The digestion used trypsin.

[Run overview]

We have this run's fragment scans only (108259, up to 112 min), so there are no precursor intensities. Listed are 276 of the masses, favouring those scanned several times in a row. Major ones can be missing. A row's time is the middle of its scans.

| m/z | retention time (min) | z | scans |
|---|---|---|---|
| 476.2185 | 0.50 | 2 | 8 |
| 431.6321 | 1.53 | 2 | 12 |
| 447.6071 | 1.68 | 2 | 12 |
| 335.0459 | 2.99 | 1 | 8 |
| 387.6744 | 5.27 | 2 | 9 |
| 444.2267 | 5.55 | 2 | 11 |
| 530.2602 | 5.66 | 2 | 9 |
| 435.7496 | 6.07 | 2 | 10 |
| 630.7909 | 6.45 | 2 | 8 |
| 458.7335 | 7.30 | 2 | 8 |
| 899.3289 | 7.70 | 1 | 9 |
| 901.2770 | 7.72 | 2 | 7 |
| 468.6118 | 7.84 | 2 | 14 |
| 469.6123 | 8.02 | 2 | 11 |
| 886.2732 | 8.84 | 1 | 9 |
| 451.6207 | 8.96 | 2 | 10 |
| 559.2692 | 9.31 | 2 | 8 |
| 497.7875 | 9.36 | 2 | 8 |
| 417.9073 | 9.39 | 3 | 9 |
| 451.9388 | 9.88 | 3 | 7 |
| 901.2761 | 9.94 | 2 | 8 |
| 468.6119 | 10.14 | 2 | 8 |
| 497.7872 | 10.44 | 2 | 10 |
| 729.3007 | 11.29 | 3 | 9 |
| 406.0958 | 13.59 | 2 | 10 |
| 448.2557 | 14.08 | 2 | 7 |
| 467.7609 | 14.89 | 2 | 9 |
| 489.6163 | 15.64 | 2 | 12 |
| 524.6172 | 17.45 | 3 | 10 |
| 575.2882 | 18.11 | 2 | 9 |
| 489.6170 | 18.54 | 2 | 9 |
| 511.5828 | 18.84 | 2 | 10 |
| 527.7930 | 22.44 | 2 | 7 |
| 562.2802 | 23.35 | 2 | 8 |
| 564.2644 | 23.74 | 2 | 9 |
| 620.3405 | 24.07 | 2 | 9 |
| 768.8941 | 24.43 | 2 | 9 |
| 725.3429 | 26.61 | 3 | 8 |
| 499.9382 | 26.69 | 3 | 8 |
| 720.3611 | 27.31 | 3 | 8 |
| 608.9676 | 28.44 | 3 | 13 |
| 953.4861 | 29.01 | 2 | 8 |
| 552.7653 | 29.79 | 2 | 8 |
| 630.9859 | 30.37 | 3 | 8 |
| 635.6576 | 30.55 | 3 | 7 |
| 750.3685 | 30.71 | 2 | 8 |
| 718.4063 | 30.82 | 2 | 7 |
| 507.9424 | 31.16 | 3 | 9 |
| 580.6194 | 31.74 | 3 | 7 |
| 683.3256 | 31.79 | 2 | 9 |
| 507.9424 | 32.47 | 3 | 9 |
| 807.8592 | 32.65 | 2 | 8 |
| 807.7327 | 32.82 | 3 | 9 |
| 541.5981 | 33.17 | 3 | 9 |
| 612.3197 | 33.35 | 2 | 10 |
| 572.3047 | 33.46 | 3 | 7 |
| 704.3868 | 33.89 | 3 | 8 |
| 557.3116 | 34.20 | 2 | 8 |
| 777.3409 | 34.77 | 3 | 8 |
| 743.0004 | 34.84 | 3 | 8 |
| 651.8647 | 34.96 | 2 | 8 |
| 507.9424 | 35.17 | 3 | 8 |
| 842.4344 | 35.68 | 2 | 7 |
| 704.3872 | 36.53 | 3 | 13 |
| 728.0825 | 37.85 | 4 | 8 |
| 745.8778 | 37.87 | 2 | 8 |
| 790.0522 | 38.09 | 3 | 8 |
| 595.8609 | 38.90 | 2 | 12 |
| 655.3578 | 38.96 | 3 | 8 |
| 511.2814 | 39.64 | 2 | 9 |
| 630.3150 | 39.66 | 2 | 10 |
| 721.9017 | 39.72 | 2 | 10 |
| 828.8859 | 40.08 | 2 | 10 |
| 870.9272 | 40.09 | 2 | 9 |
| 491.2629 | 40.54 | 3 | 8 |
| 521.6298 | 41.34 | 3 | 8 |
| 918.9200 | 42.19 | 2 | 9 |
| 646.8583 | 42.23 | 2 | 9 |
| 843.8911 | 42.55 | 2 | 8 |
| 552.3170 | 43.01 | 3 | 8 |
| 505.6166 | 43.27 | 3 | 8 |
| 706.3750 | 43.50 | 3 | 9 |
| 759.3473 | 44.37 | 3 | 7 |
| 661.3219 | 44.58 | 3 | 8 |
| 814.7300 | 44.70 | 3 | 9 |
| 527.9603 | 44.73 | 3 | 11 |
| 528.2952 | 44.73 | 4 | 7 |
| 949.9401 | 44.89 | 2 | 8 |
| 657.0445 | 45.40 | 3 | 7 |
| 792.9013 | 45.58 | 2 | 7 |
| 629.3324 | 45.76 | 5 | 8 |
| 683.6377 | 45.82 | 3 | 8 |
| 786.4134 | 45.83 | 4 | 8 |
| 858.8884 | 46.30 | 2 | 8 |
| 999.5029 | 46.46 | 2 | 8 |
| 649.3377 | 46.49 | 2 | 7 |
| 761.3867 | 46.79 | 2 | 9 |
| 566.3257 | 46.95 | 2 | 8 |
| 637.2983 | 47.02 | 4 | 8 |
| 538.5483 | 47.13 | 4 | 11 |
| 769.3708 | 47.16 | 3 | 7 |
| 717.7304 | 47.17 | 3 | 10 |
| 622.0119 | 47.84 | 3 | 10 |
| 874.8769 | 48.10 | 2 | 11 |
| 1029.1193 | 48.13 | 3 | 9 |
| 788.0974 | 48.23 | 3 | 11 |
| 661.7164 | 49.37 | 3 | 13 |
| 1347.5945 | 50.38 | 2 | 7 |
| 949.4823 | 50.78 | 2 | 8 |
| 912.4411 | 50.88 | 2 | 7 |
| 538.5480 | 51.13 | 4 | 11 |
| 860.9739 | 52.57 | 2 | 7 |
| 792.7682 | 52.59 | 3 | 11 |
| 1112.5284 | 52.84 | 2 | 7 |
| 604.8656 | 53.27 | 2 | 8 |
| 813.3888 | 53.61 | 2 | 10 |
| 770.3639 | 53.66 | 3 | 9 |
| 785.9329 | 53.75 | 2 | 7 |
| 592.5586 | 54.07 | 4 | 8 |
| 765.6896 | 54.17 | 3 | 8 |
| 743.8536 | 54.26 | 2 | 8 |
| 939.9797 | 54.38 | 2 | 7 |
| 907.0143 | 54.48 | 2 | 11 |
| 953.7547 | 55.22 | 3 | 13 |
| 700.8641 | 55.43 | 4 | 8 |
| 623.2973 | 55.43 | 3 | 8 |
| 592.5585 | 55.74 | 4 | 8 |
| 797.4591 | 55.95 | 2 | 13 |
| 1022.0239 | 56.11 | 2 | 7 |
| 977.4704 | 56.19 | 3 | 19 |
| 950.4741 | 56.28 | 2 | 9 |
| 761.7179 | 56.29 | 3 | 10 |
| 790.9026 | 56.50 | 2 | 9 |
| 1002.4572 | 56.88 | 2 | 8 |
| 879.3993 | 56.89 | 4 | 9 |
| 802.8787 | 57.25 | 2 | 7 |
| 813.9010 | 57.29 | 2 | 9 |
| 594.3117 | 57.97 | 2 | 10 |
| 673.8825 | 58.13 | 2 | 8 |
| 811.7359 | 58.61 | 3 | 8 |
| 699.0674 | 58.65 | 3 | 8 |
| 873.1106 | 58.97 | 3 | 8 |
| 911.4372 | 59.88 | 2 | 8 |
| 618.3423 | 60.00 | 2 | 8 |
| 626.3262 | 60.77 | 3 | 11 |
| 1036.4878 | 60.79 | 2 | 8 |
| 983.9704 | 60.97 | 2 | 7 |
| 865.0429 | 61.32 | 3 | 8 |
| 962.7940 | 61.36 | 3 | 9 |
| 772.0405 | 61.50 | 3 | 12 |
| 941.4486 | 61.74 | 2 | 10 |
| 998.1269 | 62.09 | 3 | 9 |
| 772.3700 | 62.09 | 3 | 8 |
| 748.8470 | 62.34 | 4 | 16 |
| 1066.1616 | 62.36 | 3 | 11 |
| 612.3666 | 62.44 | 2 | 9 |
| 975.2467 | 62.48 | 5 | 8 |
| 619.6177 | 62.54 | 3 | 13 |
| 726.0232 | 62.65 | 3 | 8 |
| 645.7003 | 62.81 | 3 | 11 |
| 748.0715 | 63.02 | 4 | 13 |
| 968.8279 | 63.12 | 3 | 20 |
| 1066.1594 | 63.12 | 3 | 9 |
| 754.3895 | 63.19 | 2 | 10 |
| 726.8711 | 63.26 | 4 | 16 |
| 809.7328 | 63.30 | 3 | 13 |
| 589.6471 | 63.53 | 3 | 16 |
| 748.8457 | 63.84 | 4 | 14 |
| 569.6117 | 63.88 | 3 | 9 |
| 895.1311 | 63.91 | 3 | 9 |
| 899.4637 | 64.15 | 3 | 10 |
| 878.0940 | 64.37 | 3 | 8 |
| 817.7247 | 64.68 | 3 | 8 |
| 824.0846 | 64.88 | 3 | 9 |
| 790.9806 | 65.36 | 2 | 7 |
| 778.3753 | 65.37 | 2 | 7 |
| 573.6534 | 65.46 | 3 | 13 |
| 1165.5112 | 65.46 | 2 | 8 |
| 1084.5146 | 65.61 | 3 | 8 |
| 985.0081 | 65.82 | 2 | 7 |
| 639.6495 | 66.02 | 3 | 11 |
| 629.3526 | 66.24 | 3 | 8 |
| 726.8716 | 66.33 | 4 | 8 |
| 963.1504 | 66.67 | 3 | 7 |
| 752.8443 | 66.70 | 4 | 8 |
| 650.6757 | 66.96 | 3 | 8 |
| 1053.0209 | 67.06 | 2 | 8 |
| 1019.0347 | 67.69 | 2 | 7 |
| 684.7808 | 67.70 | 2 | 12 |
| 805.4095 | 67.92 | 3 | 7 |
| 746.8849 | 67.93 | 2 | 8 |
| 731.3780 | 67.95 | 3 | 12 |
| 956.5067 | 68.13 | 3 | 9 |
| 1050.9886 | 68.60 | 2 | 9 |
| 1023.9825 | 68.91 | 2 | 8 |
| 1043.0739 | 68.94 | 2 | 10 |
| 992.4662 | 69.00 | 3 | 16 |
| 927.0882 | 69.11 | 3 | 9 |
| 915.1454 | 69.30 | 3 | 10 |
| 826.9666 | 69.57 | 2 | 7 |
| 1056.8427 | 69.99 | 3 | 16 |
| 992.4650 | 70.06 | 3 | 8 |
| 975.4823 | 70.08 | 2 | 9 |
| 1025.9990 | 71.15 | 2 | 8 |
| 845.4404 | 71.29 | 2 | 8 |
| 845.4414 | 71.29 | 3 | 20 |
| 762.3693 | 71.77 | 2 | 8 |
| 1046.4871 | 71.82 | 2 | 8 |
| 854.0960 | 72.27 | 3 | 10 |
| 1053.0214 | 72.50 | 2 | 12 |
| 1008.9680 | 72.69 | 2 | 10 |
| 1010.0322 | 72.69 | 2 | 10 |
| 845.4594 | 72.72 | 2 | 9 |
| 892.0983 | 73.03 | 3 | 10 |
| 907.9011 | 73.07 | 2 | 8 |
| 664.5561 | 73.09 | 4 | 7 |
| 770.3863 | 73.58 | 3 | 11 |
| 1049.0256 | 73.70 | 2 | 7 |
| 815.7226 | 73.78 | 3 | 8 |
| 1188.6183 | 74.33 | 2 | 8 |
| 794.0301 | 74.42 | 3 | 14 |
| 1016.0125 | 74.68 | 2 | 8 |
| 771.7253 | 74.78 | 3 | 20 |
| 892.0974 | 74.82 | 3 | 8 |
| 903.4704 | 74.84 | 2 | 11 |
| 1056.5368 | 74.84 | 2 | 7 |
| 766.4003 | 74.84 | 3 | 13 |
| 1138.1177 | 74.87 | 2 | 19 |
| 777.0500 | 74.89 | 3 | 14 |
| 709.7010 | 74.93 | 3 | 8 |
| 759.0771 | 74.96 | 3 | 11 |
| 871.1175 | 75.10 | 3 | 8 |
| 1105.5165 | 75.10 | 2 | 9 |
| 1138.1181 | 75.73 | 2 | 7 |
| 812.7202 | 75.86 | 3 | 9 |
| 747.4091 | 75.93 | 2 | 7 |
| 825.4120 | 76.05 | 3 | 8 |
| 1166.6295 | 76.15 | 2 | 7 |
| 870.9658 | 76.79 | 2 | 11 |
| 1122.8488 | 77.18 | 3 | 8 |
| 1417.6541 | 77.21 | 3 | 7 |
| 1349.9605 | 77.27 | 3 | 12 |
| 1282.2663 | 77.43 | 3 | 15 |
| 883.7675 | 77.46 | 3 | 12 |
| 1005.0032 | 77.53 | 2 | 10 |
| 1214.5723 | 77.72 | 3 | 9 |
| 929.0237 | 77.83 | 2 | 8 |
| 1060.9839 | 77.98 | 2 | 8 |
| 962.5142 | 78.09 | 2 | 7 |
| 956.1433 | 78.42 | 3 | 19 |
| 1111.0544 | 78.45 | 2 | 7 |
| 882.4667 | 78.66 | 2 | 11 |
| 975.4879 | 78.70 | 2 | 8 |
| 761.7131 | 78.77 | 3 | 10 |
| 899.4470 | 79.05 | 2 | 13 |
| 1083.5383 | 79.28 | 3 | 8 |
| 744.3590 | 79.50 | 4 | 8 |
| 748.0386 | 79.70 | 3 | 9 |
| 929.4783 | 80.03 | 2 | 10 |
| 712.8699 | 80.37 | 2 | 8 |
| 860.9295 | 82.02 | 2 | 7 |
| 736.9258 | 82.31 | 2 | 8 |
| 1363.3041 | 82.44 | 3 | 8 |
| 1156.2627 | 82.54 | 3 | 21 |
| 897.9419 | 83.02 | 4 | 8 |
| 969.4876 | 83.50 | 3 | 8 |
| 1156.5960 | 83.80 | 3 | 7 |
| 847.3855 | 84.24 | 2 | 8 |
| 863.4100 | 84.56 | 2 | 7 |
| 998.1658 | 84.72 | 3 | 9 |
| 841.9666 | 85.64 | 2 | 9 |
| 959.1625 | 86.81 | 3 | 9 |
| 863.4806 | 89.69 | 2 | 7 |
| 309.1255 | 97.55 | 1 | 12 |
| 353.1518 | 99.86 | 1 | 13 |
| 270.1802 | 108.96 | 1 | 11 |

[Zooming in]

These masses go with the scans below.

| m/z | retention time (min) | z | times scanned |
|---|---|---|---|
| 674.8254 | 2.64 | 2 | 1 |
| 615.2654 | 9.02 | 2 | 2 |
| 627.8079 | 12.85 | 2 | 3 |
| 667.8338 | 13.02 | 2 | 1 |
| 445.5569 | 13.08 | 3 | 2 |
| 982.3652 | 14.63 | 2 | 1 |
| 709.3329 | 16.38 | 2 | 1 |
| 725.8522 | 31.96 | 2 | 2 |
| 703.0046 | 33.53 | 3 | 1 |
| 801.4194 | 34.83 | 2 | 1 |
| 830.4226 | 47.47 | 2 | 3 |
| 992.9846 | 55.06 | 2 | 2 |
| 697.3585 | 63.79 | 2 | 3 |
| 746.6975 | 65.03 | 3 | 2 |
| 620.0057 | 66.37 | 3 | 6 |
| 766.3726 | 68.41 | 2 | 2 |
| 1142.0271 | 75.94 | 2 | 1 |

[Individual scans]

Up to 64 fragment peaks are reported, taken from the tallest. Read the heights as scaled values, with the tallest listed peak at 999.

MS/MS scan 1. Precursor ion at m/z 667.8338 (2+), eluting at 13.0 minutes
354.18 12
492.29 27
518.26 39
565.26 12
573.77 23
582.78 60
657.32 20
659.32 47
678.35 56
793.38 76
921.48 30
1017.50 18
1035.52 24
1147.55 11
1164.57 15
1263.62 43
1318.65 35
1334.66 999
Labelled peaks: 492.29: y4, 678.35: y6, 793.38: y7, 921.48: y8, 1035.52: y9, 518.26: y9²⁺, 1164.57: y10, 582.78: y10²⁺, 1263.62: y11, 657.32: b6, 1017.50: y9-H2O, 573.77: y10-H2O²⁺, 659.32: p-NH3²⁺, 1334.66: p
Sequence: AVENKDGEGFLR, probability 99%

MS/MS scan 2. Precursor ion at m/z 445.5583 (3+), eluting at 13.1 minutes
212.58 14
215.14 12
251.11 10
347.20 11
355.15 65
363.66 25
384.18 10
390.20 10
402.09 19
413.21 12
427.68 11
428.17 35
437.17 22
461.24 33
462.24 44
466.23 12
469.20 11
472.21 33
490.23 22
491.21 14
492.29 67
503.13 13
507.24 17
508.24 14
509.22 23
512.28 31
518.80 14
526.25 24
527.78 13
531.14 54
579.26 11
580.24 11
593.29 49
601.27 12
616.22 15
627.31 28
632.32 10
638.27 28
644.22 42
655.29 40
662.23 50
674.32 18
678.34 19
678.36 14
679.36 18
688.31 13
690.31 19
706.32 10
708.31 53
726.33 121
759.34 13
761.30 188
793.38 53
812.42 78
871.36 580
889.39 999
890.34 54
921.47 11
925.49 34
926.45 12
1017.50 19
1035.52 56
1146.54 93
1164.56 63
Same neutral mass as scan 1, in a different charge state and at about the same time. Shared peaks include that scan's y4, y6, y7, y8, y9 and y10.
Labelled peaks: 492.29: y4, 678.36: y6, 793.38: y7, 921.47: y8, 461.24: y8²⁺, 1035.52: y9, 1164.56: y10, 632.32: y11²⁺, 1017.50: y9-H2O, 1146.54: y10-H2O
Sequence: AVENKDGEGFLR, probability 90%
Probable second peptide in the scan: FMEIGKDVHEK (3+, m/z 444.89): 413.21: y3, 512.28: y4, 627.31: y5, 812.42: y7

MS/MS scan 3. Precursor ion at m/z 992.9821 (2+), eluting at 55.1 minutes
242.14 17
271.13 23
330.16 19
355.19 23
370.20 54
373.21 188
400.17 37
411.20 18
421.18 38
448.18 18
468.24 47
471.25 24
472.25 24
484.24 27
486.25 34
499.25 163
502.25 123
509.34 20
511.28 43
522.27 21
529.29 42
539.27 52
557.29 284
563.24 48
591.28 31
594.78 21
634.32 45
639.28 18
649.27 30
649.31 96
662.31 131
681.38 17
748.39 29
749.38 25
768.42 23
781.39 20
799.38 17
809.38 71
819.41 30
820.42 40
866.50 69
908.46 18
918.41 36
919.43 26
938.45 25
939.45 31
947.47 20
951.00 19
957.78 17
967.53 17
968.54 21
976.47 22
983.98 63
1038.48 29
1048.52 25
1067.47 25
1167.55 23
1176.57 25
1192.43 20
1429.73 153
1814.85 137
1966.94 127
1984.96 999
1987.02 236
Labelled peaks: 373.21: y3, 502.25: y4, 649.31: y5, 748.39: y6, 819.41: y7, 947.47: y8, 1048.52: y9, 1176.57: y10, 1814.85: y16, 242.14: b3, 370.20: b5, 499.25: b6, 662.31: b7, 809.38: b8, 1038.48: b10, 355.19: y3-H2O, 484.24: y4-H2O, 799.38: y13-H2O²⁺, 919.43: b9-H2O, 471.25: a6, 781.39: a8, 983.98: p-H2O²⁺, 1984.96: p
Sequence: VAAGAEYFQTQAVFEPEK, probability 99%

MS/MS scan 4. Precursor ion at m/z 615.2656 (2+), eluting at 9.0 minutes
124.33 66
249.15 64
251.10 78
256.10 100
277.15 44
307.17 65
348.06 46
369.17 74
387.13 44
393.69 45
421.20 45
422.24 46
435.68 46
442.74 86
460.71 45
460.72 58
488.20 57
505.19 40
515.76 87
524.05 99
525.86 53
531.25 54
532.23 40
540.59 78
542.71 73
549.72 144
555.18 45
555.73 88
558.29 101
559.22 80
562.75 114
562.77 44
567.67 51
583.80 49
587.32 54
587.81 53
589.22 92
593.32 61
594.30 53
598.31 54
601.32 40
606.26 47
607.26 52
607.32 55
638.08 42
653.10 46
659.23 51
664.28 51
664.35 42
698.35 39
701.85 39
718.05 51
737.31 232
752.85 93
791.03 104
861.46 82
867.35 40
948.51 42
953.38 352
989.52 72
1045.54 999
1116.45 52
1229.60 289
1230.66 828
Labelled peaks: 737.31: y7, 953.38: y9, 1116.45: y10, 277.15: b2, 549.72: y10-H2O²⁺, 532.23: b5-H2O, 606.26: p-H2O²⁺
Sequence: IYSEGMESGEK, probability 90%

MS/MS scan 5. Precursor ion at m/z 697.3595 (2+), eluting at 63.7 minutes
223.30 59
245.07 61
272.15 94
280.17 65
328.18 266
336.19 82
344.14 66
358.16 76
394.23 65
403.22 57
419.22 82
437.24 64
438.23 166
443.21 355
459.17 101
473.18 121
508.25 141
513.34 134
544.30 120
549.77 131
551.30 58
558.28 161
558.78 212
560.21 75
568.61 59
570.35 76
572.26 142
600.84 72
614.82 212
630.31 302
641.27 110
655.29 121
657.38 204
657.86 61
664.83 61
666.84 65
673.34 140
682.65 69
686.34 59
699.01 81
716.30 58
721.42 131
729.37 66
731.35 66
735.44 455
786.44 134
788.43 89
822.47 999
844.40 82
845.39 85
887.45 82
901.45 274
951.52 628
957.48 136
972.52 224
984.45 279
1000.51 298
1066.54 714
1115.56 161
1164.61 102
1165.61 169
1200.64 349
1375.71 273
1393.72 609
Labelled peaks: 336.19: y3, 437.24: y4, 735.44: y7, 822.47: y8, 951.52: y9, 1066.54: y10, 1165.61: y11, 328.18: b3, 443.21: b4, 572.26: b5, 716.30: b7, 844.40: b8, 957.48: b9, 1115.56: b11, 558.28: b11²⁺, 614.82: b12²⁺, 403.22: y8-NH3²⁺, 641.27: b6-H2O, 549.77: b11-NH3²⁺, 1393.72: p, 459.17: internal-DVDE, 558.78: b11²⁺+i
Sequence: IDVDESGKITGLF, probability 99%

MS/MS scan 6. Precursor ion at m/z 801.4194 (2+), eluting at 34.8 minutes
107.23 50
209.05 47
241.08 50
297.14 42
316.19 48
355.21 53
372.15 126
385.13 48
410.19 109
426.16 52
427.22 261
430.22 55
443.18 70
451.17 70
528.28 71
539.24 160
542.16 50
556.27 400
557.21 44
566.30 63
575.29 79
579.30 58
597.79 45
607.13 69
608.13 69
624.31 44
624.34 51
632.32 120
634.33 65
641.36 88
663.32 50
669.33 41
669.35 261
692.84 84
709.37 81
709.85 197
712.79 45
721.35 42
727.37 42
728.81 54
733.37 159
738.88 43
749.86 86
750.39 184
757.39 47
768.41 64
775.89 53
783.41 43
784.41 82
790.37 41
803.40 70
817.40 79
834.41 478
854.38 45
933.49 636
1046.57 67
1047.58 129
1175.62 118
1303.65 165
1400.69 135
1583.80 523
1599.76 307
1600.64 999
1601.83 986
Labelled peaks: 575.29: y5, 632.32: y6, 733.37: y7, 834.41: y8, 933.49: y9, 1046.57: y10, 1175.62: y11, 1303.65: y12, 709.37: y13²⁺, 427.22: b4, 556.27: b5, 669.35: b6, 768.41: b7, 817.40: y8-NH3, 579.30: y11-H2O²⁺, 1400.69: y13-NH3, 410.19: b4-NH3, 539.24: b5-NH3, 641.36: a6, 1601.83: p
Sequence: LANQEIVTTGELADK, probability 99%

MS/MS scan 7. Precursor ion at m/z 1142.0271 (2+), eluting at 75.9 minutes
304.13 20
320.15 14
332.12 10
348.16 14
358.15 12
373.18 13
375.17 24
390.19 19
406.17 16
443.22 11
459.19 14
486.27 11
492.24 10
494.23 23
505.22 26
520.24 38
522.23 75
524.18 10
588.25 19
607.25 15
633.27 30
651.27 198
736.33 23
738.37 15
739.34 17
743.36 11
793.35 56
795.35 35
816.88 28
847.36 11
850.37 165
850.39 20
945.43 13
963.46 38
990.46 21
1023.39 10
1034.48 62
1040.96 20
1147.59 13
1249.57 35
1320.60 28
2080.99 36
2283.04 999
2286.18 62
Labelled peaks: 390.19: y4, 736.33: y8, 793.35: y9, 850.37: y10, 963.46: y11, 1034.48: y12, 1147.59: y13, 816.88: y17²⁺, 990.46: y20²⁺, 2080.99: y21, 304.13: b3, 375.17: b4, 522.23: b5, 651.27: b6, 1023.39: b9, 1249.57: b11, 1320.60: b12, 945.43: y11-H2O, 633.27: b6-H2O, 2283.04: p
Sequence: AMTAFEPDC(cam)IIALGGGSAMDAGK, probability 99%

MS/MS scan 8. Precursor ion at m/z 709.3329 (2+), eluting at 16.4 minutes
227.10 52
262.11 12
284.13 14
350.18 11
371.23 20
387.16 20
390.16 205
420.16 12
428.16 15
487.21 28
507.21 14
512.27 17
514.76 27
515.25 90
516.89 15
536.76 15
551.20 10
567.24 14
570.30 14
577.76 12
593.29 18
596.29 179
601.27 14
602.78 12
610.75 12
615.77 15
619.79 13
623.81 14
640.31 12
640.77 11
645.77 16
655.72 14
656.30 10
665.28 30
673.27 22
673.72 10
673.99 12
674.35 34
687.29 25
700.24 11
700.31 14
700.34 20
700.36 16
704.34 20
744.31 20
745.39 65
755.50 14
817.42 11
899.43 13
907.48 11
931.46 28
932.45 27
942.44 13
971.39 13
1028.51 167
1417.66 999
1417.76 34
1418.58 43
Labelled peaks: 674.35: y6, 745.39: y7, 931.46: y9, 1028.51: y10, 514.76: y10²⁺, 596.29: y11²⁺, 227.10: b2, 390.16: b3, 487.21: b4, 673.27: b6, 744.31: b7, 570.30: y5-NH3, 700.34: p-H2O²⁺, 1417.66: p
Sequence: PEYPADASQNGIR, probability 80%

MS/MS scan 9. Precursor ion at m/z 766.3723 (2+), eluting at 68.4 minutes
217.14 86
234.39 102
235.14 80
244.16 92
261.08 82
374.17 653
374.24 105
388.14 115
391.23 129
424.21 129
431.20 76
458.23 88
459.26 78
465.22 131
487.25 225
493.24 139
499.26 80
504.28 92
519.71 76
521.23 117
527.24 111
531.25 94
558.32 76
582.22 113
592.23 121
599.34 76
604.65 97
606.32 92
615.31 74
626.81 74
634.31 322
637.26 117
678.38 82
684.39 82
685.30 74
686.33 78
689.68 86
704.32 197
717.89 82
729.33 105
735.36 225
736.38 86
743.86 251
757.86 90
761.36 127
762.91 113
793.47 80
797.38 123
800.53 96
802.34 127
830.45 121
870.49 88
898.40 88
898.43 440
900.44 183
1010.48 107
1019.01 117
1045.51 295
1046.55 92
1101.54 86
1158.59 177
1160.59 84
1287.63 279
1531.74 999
Labelled peaks: 244.16: y2, 391.23: y3, 735.36: y7, 1045.51: y9, 1158.59: y10, 1287.63: y11, 374.17: b3, 487.25: b4, 634.31: b5, 797.38: b6, 898.43: b7, 217.14: a2, 459.26: a4, 757.86: p-NH3²⁺, 1531.74: p
Sequence: IMELFYTEGGFPK, probability 99%

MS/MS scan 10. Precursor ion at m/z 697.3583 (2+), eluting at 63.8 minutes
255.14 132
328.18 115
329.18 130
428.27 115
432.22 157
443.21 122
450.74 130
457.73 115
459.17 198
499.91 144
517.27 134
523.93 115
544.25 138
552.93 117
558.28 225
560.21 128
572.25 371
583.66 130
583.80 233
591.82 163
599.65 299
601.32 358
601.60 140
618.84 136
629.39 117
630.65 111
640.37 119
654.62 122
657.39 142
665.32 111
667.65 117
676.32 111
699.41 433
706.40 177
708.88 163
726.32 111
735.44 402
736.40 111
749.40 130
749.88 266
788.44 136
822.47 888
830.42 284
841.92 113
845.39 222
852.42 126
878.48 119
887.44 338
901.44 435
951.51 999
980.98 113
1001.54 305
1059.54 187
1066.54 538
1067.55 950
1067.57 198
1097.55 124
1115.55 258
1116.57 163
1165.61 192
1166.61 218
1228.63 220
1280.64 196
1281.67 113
The same precursor as scan 5 and at about the same time. The peaks in common include scan 5's b5, b11, b11²⁺, y7, y8, y9, y10 and y11.
Labelled peaks: 735.44: y7, 822.47: y8, 951.51: y9, 1066.54: y10, 1165.61: y11, 1280.64: y12, 328.18: b3, 443.21: b4, 572.25: b5, 1115.55: b11, 558.28: b11²⁺, 1228.63: b12, 1097.55: b11-H2O, 459.17: internal-DVDE, 1166.61: y11+i
Sequence: IDVDESGKITGLF, probability 99%

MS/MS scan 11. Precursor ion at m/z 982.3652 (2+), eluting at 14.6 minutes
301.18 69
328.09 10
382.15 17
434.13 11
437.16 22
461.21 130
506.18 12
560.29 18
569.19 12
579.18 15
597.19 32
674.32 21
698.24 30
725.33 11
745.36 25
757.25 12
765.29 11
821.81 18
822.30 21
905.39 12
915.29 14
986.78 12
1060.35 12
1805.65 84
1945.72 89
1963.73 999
Labelled peaks: 301.18: y3, 461.21: y4, 560.29: y5, 674.32: y6, 745.36: y7, 905.39: y8, 821.81: y15²⁺, 1805.65: y16, 437.16: b4, 597.19: b5, 698.24: b6, 915.29: b8, 579.18: b5-H2O, 1963.73: p, 434.13: internal-DC(cam)TG
Sequence: SAYDC(cam)TGC(cam)GSC(cam)ANVC(cam)PGK, probability 99%

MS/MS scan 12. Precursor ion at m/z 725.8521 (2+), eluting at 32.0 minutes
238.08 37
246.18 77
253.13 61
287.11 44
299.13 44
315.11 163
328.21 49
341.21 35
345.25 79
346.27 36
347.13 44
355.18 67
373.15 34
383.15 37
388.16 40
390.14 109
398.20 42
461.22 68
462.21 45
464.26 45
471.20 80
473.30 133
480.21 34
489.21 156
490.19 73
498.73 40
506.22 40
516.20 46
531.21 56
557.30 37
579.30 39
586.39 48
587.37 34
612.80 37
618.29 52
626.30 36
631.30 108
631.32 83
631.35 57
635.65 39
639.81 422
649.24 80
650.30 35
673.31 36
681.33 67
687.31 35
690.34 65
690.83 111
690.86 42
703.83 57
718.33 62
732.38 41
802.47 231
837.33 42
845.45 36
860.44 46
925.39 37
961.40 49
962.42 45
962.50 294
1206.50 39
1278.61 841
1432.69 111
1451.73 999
Labelled peaks: 246.18: y2, 345.25: y3, 473.30: y4, 586.39: y5, 802.47: y7, 962.50: y8, 1278.61: y11, 639.81: y11²⁺, 690.34: y12²⁺, 390.14: b4, 489.21: b5, 649.24: b6, 631.30: y11-NH3²⁺, 681.33: y12-H2O²⁺, 315.11: b3-H2O, 471.20: b5-H2O, 341.21: internal-LQV, 490.19: internal-C(cam)SEL
Sequence: ATC(cam)GVC(cam)SELQVVK, probability 99%

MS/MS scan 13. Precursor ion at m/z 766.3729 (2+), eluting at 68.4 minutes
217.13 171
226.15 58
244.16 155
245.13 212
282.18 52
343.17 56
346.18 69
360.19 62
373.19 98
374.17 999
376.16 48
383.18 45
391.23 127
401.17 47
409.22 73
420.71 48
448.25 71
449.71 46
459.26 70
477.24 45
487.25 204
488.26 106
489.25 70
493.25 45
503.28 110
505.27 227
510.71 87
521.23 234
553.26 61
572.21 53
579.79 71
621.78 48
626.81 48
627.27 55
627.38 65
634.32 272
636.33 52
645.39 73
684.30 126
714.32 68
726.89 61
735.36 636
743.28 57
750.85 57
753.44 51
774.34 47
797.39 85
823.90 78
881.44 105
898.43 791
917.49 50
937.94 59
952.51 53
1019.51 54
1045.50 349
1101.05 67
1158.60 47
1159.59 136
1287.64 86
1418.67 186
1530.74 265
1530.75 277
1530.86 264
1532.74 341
Same precursor as scan 9 and at about the same time. Shared peaks include that scan's b5, b6, b7, y3, y7, y9, y10 and y11.
Labelled peaks: 391.23: y3, 448.25: y4, 505.27: y5, 735.36: y7, 449.71: y8²⁺, 1045.50: y9, 1158.60: y10, 579.79: y10²⁺, 1287.64: y11, 1418.67: y12, 245.13: b2, 374.17: b3, 487.25: b4, 634.32: b5, 797.39: b6, 898.43: b7, 226.15: y2-H2O, 217.13: a2, 346.18: a3, 459.26: a4, 553.26: internal-ELFY
Sequence: IMELFYTEGGFPK, probability 99%

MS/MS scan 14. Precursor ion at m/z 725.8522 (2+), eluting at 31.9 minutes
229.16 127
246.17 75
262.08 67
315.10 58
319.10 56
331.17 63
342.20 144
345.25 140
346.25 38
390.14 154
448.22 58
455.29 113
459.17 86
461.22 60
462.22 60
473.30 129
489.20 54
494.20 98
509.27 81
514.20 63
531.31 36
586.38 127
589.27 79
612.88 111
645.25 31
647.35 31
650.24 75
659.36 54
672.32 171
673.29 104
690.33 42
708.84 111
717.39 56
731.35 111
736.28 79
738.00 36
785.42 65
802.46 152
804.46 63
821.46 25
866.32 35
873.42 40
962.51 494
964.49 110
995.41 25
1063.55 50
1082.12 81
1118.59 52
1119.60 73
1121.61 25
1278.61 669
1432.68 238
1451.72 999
The same precursor as scan 12 and at about the same time. Shared peaks include scan 12's b5, y3, y4, y5, y7, y8, y11 and y12²⁺.
Labelled peaks: 345.25: y3, 473.30: y4, 586.38: y5, 802.46: y7, 962.51: y8, 1118.59: y10, 1278.61: y11, 690.33: y12²⁺, 390.14: b4, 489.20: b5, 736.28: b7, 785.42: y7-NH3, 315.10: b3-H2O, 461.22: a5, 319.10: internal-TC(cam)G
Sequence: ATC(cam)GVC(cam)SELQVVK, probability 99%

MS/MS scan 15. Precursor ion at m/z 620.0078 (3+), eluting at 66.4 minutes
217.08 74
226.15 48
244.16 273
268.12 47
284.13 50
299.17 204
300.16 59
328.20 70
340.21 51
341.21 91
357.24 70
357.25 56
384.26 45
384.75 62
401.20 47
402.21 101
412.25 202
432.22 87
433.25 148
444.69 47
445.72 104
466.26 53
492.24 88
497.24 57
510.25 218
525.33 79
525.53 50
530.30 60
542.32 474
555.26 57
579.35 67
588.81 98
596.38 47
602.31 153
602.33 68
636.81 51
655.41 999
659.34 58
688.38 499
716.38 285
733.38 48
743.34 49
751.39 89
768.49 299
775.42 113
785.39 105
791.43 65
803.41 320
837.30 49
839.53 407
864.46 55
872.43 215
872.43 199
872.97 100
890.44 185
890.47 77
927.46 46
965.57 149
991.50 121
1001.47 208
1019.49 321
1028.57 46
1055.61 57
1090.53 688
Labelled peaks: 244.16: y2, 357.25: y3, 542.32: y5, 655.41: y6, 328.20: y6²⁺, 768.49: y7, 384.75: y7²⁺, 839.53: y8, 1055.61: y10, 791.43: y14²⁺, 872.97: y15²⁺, 433.25: b3, 530.30: b4, 716.38: b5, 803.41: b6, 402.21: b6²⁺, 890.44: b7, 445.72: b7²⁺, 1019.49: b8, 510.25: b8²⁺, 1090.53: b9, 602.31: b10²⁺, 751.39: b13²⁺, 864.46: y15-NH3²⁺, 872.43: b7-H2O, 1001.47: b8-H2O, 688.38: a5, 775.42: a6, 341.21: internal-LLN, 401.20: internal-SEAL, 412.25: internal-ALLN
Sequence: LYRPWSSEALLNAIPK, probability 99%

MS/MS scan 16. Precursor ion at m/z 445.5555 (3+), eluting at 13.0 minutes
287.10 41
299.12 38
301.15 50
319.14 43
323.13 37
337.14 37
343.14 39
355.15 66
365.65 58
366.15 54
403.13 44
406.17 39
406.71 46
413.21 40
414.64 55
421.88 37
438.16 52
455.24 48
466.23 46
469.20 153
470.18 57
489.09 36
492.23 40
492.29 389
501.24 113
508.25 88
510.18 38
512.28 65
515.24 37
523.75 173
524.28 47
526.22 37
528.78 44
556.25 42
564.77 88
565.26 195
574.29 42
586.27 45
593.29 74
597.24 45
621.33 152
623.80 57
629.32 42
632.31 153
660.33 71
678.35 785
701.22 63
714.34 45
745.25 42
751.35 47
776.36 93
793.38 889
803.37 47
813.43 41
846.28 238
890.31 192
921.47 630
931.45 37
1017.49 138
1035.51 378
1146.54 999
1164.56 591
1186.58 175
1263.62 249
Same neutral mass as scan 1, in a different charge state and at about the same time. The peaks in common include that scan's y4, y6, y7, y8, y9, y10 and y11.
Labelled peaks: 492.29: y4, 621.33: y5, 678.35: y6, 793.38: y7, 921.47: y8, 1035.51: y9, 1164.56: y10, 1263.62: y11, 632.31: y11²⁺, 421.88: y11³⁺, 714.34: b7, 1146.54: y10-H2O, 623.80: y11-NH3²⁺, 524.28: b5-H2O, 301.15: internal-KDG
Sequence: AVENKDGEGFLR, probability 99%

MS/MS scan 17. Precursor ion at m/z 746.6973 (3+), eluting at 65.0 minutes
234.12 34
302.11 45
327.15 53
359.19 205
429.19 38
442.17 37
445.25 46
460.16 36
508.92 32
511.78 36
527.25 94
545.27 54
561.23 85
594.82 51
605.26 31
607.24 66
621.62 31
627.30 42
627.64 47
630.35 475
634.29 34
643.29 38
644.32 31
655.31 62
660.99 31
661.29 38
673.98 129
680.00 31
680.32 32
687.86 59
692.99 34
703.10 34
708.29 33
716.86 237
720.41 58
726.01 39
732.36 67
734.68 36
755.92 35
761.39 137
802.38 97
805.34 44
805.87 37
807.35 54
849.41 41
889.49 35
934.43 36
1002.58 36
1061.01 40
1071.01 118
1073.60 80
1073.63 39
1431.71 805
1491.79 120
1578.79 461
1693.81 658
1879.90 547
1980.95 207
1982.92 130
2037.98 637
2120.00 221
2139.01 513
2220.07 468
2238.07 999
Labelled peaks: 630.35: y6, 761.39: y7, 889.49: y8, 445.25: y8²⁺, 1002.58: y9, 1073.60: y10, 594.82: y11²⁺, 687.86: y13²⁺, 1431.71: y14, 1578.79: y15, 1693.81: y16, 1879.90: y17, 1980.95: y18, 660.99: y18³⁺, 2037.98: y19, 2139.01: y20, 359.19: b4, 545.27: b5, 1061.01: y20-H2O²⁺, 527.25: b5-H2O, 2238.07: p, 302.11: internal-WD
Sequence: VTGTWDFGADDALKMPSGTLR, probability 99%

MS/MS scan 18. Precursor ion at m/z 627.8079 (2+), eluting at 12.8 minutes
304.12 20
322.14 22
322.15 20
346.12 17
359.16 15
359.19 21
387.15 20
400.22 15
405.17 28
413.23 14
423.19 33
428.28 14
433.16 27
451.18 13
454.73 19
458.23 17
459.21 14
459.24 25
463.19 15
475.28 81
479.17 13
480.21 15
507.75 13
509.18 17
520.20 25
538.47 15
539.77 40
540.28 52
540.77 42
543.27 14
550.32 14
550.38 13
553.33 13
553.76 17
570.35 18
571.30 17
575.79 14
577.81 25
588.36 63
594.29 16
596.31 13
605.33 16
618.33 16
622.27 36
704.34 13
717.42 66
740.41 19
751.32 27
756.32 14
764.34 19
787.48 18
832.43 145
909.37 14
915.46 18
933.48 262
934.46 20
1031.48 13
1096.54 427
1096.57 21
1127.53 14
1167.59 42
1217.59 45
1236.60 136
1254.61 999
Labelled peaks: 475.28: y4, 588.36: y5, 717.42: y6, 832.43: y7, 933.48: y8, 1096.54: y9, 1167.59: y10, 322.14: b3, 423.19: b4, 909.37: b8, 570.35: y5-H2O, 915.46: y8-H2O, 458.23: y8-H2O²⁺, 539.77: y9-H2O²⁺, 304.12: b3-H2O, 405.17: b4-H2O, 520.20: b5-H2O, 1254.61: p, 346.12: internal-TDE, 451.18: internal-AYTD, 509.18: internal-YTDE
Sequence: SAYTDEIEKAK, probability 99%

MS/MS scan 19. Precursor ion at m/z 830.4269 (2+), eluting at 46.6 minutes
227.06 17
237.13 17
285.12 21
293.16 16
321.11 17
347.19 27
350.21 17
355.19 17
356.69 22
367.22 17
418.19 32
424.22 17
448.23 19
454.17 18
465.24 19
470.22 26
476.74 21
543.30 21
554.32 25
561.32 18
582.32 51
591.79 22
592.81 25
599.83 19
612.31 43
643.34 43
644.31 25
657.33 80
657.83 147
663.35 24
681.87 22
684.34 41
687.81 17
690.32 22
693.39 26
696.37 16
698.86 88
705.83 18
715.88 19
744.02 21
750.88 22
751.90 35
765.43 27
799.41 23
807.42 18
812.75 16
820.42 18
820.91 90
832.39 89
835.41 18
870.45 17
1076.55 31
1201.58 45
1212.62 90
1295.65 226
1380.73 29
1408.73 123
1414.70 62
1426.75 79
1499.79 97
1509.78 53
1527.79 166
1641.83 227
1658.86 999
Labelled peaks: 347.19: y3, 561.32: y5, 350.21: b3, 612.31: b5, 1212.62: b10, 657.33: b11²⁺, 1426.75: b12, 1527.79: b13, 476.74: b8-H2O²⁺, 1295.65: b11-H2O, 1408.73: b12-H2O, 1509.78: b13-H2O
Sequence: IHVFDKETELTITN, probability 99%

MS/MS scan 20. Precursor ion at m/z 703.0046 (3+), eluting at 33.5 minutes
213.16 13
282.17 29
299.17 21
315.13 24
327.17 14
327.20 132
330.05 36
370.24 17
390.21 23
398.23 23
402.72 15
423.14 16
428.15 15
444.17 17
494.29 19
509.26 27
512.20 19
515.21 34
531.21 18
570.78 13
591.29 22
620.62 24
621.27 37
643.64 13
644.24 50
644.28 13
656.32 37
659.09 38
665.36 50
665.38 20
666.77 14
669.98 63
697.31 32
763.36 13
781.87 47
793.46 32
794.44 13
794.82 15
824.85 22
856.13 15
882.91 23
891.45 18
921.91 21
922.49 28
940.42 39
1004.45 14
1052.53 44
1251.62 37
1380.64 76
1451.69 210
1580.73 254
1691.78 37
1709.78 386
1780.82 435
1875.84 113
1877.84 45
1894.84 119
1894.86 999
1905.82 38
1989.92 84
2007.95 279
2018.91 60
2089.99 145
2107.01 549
Labelled peaks: 494.29: y4, 665.36: y6, 793.46: y7, 922.49: y8, 1251.62: y11, 1380.64: y12, 1451.69: y13, 1580.73: y14, 1709.78: y15, 1780.82: y16, 1894.86: y17, 2007.95: y18, 669.98: y18³⁺, 213.16: b2, 327.20: b3, 656.32: b6, 781.87: y14-H2O²⁺, 1691.78: y15-H2O, 1877.84: y17-NH3, 1989.92: y18-H2O, 2107.01: p, 315.13: internal-NAE, 444.17: internal-NAEE
Sequence: VLNAEEAEAEEEKGNFVTK, probability 99%

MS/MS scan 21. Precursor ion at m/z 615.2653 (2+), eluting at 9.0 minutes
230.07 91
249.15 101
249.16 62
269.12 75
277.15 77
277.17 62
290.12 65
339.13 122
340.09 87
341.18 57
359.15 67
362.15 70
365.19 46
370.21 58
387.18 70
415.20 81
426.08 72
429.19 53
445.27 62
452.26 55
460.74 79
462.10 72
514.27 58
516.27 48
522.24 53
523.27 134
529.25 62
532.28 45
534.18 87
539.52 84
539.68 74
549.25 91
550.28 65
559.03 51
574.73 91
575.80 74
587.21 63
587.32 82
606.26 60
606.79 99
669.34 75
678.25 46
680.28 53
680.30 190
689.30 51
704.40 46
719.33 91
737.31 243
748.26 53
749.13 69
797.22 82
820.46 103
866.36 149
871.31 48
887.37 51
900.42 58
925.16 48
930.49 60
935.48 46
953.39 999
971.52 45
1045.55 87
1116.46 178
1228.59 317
The same precursor as scan 4 and at about the same time. Recurring here: that scan's b2, y7, y9 and y10.
Labelled peaks: 549.25: y5, 680.30: y6, 737.31: y7, 866.36: y8, 953.39: y9, 1116.46: y10, 277.15: b2, 249.16: a2, 606.26: p-H2O²⁺
Sequence: IYSEGMESGEK, probability 99%

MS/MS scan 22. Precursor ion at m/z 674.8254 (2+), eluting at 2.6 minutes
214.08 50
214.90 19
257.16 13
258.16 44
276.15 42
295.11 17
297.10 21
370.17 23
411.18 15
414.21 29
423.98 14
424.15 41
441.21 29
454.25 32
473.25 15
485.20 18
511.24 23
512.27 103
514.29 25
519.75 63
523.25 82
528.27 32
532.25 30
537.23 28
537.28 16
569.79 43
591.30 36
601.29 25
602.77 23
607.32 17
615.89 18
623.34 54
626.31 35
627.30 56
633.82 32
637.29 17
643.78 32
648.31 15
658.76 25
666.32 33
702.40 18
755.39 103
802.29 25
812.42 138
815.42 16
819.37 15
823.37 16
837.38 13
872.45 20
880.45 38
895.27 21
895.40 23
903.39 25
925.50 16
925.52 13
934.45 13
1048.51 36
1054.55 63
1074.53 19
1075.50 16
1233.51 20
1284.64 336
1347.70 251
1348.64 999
Labelled peaks: 276.15: y2, 512.27: y4, 627.30: y5, 755.39: y6, 812.42: y7, 925.52: y8, 1054.55: y9, 601.29: y10²⁺, 295.11: b2, 424.15: b3, 537.23: b4, 837.38: b7, 454.25: y8-H2O²⁺, 819.37: b7-H2O, 666.32: p-NH3²⁺, 1348.64: p
Sequence: FM(ox)EIGKDVHEK, probability 99%

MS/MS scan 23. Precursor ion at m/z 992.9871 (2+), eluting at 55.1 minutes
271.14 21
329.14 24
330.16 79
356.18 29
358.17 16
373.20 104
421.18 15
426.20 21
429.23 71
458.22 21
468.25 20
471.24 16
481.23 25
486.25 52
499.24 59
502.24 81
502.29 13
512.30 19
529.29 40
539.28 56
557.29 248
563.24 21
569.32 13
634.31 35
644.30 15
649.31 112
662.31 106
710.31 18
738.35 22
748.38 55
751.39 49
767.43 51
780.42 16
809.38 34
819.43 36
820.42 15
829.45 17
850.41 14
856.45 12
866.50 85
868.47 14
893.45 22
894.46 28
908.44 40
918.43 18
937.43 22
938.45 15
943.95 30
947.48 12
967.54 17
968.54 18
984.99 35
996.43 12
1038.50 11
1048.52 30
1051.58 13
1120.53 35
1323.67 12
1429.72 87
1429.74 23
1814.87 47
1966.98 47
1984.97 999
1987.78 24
The same precursor as scan 3 and at about the same time. The peaks in common include scan 3's y3, y4, y5, y6, y7, y8, y9 and y16.
Labelled peaks: 373.20: y3, 502.24: y4, 649.31: y5, 748.38: y6, 819.43: y7, 947.48: y8, 1048.52: y9, 1323.67: y11, 1814.87: y16, 499.24: b6, 662.31: b7, 809.38: b8, 937.43: b9, 1038.50: b10, 356.18: y3-NH3, 481.23: b6-H2O, 644.30: b7-H2O, 271.14: internal-AAGA, 358.17: internal-QTQ
Sequence: VAAGAEYFQTQAVFEPEK, probability 99%

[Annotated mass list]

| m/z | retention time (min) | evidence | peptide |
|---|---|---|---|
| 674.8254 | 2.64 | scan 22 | FM(ox)EIGKDVHEK |
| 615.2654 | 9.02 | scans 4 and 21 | IYSEGMESGEK |
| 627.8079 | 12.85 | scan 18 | SAYTDEIEKAK |
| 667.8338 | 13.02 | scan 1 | AVENKDGEGFLR |
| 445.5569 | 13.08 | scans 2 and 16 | AVENKDGEGFLR |
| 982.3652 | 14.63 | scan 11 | SAYDC(cam)TGC(cam)GSC(cam)ANVC(cam)PGK |
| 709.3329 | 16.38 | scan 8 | PEYPADASQNGIR (uncertain) |
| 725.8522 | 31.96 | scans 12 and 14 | ATC(cam)GVC(cam)SELQVVK |
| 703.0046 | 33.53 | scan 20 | VLNAEEAEAEEEKGNFVTK |
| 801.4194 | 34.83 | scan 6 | LANQEIVTTGELADK |
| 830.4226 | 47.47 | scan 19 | IHVFDKETELTITN |
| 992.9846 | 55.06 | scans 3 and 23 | VAAGAEYFQTQAVFEPEK |
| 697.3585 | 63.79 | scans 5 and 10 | IDVDESGKITGLF |
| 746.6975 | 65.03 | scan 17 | VTGTWDFGADDALKMPSGTLR |
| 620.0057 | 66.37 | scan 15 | LYRPWSSEALLNAIPK |
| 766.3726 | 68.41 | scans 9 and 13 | IMELFYTEGGFPK |
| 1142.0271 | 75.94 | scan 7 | AMTAFEPDC(cam)IIALGGGSAMDAGK |